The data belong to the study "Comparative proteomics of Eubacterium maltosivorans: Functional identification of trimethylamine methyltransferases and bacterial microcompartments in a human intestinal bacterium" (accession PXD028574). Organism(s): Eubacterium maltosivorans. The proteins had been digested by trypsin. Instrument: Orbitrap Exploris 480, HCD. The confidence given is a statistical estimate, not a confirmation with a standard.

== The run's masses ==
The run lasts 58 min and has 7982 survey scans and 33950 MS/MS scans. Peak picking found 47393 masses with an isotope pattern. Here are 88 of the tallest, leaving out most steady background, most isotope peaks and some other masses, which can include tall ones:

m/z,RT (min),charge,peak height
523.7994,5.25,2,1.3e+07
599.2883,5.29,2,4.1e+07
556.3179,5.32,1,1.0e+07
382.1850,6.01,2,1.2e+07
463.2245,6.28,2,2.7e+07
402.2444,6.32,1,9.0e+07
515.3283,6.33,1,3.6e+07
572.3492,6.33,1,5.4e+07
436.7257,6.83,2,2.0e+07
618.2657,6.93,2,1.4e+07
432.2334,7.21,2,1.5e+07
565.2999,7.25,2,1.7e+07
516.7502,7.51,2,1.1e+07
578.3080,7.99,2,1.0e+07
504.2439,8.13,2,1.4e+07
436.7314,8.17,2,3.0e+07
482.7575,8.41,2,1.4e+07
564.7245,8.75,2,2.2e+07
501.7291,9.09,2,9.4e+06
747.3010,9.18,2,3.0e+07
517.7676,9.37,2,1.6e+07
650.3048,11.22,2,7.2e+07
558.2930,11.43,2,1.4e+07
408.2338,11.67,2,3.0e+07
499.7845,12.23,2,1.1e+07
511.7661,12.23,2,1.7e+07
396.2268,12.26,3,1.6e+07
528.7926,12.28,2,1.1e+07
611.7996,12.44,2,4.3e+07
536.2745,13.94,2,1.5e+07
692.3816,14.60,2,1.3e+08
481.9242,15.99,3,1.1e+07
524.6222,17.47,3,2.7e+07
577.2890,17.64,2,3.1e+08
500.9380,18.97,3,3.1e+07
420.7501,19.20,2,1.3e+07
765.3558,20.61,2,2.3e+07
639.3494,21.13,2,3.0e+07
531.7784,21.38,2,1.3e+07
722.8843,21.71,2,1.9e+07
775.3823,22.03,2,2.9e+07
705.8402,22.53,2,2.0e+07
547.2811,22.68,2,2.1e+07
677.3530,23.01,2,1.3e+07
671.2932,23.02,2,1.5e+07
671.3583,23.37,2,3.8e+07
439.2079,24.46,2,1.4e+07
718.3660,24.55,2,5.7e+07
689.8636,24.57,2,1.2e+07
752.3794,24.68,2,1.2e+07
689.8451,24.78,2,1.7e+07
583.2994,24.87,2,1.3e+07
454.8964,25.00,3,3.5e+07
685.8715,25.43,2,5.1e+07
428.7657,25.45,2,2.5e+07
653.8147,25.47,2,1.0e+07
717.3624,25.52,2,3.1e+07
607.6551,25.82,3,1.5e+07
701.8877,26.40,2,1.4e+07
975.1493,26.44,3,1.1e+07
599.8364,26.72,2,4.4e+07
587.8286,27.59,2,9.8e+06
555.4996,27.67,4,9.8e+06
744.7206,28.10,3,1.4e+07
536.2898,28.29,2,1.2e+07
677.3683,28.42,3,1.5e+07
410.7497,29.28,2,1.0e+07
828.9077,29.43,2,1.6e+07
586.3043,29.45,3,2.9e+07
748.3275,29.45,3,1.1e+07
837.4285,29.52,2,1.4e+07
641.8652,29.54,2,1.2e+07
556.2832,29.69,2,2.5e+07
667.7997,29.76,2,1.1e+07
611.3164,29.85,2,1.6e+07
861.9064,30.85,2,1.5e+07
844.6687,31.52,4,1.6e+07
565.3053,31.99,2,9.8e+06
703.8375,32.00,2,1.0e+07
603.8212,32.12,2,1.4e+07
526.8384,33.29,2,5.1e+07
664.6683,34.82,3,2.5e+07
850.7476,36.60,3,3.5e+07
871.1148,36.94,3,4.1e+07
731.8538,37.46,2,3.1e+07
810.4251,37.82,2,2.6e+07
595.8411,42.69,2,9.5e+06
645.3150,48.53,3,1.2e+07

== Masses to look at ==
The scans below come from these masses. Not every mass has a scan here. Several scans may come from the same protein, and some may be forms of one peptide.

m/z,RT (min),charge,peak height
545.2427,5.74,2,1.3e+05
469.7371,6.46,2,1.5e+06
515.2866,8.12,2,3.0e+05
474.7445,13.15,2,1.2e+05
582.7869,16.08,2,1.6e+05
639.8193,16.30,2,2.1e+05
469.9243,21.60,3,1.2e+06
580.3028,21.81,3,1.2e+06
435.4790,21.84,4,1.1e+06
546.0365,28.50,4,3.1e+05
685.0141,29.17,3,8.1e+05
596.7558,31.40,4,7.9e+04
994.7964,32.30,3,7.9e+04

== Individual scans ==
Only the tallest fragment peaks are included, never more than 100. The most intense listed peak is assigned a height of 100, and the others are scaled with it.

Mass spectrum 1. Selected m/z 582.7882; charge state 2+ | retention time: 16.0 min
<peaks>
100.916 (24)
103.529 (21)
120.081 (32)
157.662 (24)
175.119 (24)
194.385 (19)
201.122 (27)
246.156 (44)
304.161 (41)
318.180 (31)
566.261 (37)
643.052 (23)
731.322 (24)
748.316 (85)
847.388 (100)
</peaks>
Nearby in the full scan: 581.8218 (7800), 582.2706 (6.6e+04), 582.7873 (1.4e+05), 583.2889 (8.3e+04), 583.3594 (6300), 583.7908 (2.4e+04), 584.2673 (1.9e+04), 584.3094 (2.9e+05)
First choice: FGIVNTNDER, strong
Peak annotations:
immonium F: 120.081
y1: 175.119
y2: 304.161
b3: 318.180
y6: 748.316
y7: 847.388

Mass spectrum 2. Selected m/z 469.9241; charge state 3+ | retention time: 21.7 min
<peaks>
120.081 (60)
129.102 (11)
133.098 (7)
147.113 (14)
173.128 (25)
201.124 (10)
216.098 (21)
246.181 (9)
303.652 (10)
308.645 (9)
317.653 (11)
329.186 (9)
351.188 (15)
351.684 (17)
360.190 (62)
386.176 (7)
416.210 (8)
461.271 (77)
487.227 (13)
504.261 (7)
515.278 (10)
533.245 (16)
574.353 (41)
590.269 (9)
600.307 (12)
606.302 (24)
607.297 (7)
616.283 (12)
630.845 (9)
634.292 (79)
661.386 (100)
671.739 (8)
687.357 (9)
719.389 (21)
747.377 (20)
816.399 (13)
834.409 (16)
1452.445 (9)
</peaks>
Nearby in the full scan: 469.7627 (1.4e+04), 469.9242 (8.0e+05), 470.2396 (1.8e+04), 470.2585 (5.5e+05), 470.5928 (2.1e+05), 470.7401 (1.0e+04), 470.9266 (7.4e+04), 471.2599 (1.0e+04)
First choice: FNRDTLSITNVK, very strong
Peak annotations:
immonium F: 120.081
y1-H2O: 129.102
y1: 147.113
int(LS-CO): 173.128
int(LS): 201.124
int(TN): 216.098
y2: 246.181
b5-H2O++: 308.645
b5++: 317.653
int(NRD): 386.176
int(SITN): 416.210
y4: 461.271
int(NRDT): 487.227
b4: 533.245
y5: 574.353
a5: 606.302
b5-H2O: 616.283
y11++: 630.845
b5: 634.292
y6: 661.386
b6: 747.377
b7-H2O: 816.399
b7: 834.409

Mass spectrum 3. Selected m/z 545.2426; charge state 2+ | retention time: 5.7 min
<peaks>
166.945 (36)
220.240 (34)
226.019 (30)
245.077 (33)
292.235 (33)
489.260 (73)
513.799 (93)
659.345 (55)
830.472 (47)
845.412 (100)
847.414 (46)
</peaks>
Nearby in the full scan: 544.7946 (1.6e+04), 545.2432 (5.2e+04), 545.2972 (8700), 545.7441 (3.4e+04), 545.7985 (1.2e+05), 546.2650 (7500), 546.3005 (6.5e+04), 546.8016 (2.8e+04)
First choice: DEGENQEIR, moderate
Peak annotations:
b2: 245.077
y5: 659.345
y7: 845.412

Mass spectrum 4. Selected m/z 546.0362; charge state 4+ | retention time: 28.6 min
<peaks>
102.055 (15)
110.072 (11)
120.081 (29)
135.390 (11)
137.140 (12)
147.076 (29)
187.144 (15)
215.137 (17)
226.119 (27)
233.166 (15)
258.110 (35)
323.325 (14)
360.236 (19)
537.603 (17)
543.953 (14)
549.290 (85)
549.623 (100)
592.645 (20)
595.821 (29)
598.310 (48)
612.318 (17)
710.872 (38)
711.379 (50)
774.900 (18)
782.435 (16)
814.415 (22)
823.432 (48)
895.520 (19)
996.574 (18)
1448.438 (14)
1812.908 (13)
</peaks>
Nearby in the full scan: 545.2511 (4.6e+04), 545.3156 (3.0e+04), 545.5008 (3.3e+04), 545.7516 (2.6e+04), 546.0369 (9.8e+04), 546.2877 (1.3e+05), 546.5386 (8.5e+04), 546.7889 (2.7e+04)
First choice: SSTLFPQMVGHTIAVHDGRK, very strong
Peak annotations:
immonium H: 110.072
immonium F: 120.081
a2: 147.076
int(TL-CO): 187.144
int(TL): 215.137
int(PQ): 226.119
b3-H2O: 258.110
y3: 360.236
y15+++: 549.290
y15+++ isotope: 549.623
y11++: 595.821
y16+++: 598.310
y5: 612.318
y13++: 710.872
y6: 711.379
y14++: 774.900
y7: 782.435
y15-H2O++: 814.415
y15++: 823.432
y8: 895.520
y9: 996.574

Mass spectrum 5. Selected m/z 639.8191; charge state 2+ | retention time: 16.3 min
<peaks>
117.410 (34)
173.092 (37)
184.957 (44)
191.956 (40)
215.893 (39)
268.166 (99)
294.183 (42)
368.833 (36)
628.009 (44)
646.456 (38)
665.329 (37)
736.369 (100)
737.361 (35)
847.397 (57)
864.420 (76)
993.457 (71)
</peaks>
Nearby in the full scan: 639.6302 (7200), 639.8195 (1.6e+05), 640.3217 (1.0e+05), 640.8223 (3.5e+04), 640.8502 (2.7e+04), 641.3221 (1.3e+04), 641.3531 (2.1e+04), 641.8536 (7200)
First choice: ATLEQANAADFK, very strong
Peak annotations:
b2: 173.092
b3-H2O: 268.166
y2: 294.183
y6: 665.329
y7: 736.369
y8-NH3: 847.397
y8: 864.420
y9: 993.457

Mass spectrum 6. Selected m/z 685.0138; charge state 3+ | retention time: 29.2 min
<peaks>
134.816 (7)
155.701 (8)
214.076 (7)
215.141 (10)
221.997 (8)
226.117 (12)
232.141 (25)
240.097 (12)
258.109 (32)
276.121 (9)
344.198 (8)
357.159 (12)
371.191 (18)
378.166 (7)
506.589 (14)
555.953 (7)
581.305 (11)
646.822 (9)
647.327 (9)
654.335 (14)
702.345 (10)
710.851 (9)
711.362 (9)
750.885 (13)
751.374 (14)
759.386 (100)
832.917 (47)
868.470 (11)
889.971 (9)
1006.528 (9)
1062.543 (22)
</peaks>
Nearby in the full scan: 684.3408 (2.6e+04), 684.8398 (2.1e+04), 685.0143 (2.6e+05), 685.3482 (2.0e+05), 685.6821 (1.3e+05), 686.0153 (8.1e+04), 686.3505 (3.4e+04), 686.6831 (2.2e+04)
Compared with scan 4, the neutral mass is about 128.10 Da lighter. Moved by the same mass, divided by the ion's charge: scan 4's y3 to 232.141 (y2 here), y7 to 654.335 (y6 here), y9 to 868.470 (y8 here), y13++ to 646.822 (y12++ here), y14++ to 710.851 (y13++ here).
First choice: SSTLFPQMVGHTIAVHDGR, very strong
Peak annotations:
int(TL): 215.141
int(PQ): 226.117
y2: 232.141
b3-H2O: 258.109
b3: 276.121
int(PQM): 357.159
b4-H2O: 371.191
y11++: 581.305
y12++: 646.822
y12++ isotope: 647.327
y6: 654.335
y13-NH3++: 702.345
y13++: 710.851
y14-NH3++: 750.885
y14++: 759.386
y15++: 832.917
y8: 868.470
y10: 1062.543

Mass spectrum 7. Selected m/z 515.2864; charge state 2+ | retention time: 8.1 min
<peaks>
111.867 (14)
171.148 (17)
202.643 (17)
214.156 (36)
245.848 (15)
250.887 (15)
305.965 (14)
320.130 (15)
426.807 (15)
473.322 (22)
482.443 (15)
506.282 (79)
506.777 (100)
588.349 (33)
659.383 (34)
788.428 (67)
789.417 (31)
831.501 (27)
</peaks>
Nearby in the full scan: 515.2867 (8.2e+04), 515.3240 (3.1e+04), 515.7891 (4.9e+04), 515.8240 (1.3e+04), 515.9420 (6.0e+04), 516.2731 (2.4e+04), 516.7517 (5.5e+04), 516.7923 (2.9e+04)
First choice: QIEADLGRK, very strong
Peak annotations:
a2: 214.156
y4: 473.322
p-H2O++: 506.282
p-NH3++: 506.777
y5: 588.349
y6: 659.383
y7: 788.428

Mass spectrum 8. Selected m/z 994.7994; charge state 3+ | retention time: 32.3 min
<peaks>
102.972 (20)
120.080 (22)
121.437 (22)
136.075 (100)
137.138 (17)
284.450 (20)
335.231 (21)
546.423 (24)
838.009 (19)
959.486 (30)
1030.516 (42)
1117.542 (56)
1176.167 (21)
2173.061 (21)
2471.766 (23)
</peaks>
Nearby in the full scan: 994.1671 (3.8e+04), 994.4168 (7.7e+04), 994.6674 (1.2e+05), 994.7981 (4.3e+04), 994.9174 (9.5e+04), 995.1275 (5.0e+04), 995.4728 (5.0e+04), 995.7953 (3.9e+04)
First choice: EGYNPYREPAPDFSELSAEDQDALIR, weak
Peak annotations:
immonium F: 120.080
immonium Y: 136.075
y8: 959.486
y9: 1030.516
y10: 1117.542

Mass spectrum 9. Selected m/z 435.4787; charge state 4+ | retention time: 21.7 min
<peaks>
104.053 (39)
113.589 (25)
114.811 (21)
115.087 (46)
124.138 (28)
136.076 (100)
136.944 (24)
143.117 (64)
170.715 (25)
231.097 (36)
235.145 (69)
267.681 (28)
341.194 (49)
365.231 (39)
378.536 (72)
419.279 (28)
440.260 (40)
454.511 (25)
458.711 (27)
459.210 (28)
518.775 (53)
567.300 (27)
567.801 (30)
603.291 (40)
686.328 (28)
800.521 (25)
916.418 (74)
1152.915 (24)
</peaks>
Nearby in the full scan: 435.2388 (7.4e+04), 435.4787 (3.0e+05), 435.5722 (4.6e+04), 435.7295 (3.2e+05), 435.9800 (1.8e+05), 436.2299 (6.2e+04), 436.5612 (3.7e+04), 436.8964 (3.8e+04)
First choice: KHVPVYVTEDMVGHK, strong
Peak annotations:
immonium M: 104.053
immonium Y: 136.076
int(TE): 231.097
y3: 341.194
b3: 365.231
y4: 440.260
y8++: 458.711
y8++ isotope: 459.210
b9-NH3++: 518.775
y6: 686.328
y8: 916.418

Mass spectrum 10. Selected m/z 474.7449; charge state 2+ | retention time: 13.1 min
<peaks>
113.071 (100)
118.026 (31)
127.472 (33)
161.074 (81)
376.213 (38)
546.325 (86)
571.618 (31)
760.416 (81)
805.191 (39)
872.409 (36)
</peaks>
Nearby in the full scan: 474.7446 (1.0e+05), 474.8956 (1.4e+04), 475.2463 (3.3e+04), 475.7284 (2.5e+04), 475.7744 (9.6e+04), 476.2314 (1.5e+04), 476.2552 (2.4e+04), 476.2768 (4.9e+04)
First choice: GMDVGIGATK, strong
Peak annotations:
a2: 161.074
y4: 376.213
y6: 546.325
y8: 760.416

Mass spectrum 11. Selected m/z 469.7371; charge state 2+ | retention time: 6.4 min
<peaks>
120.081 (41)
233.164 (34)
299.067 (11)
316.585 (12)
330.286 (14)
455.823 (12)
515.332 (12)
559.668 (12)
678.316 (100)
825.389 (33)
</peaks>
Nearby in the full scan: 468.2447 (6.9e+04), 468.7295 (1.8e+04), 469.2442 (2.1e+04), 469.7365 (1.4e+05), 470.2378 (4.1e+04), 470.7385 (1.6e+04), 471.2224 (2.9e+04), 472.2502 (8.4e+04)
First choice: IFSNNTSR, strong
Peak annotations:
immonium F: 120.081
a2: 233.164
y6: 678.316
y7: 825.389

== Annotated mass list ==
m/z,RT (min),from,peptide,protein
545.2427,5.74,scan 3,DEGENQEIR (uncertain),"hisD, if the peptide is right"
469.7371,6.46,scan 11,IFSNNTSR,glgC
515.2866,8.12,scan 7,QIEADLGRK,hisD
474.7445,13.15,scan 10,GMDVGIGATK,FAD/NAD(P)-binding oxidoreductase (A0A4P9CCV6)
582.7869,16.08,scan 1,FGIVNTNDER,glgC
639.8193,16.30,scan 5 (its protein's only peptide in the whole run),ATLEQANAADFK,thiI (rests on one peptide)
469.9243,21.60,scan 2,FNRDTLSITNVK,rbfA
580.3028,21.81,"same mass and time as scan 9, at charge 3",KHVPVYVTEDMVGHK,rpsS
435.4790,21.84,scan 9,KHVPVYVTEDMVGHK,rpsS
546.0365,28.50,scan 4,SSTLFPQMVGHTIAVHDGRK,rpsS
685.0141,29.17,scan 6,SSTLFPQMVGHTIAVHDGR,rpsS
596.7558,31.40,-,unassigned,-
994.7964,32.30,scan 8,EGYNPYREPAPDFSELSAEDQDALIR (uncertain),"FAD/NAD(P)-binding oxidoreductase (A0A4P9CCV6), if the peptide is right"

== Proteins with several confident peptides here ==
- Scans 1 and 11: 2 peptides of Glucose-1-phosphate adenylyltransferase (glgC, A0A4P9C7X1). These scans cover residues 163-172 and 274-281 of its 374 residues.
- Scans 4, 6 and 9: 3 peptides of Small ribosomal subunit protein uS19 (rpsS, A0A4P9CAB9). These scans cover residues 37-70 of its 92 residues.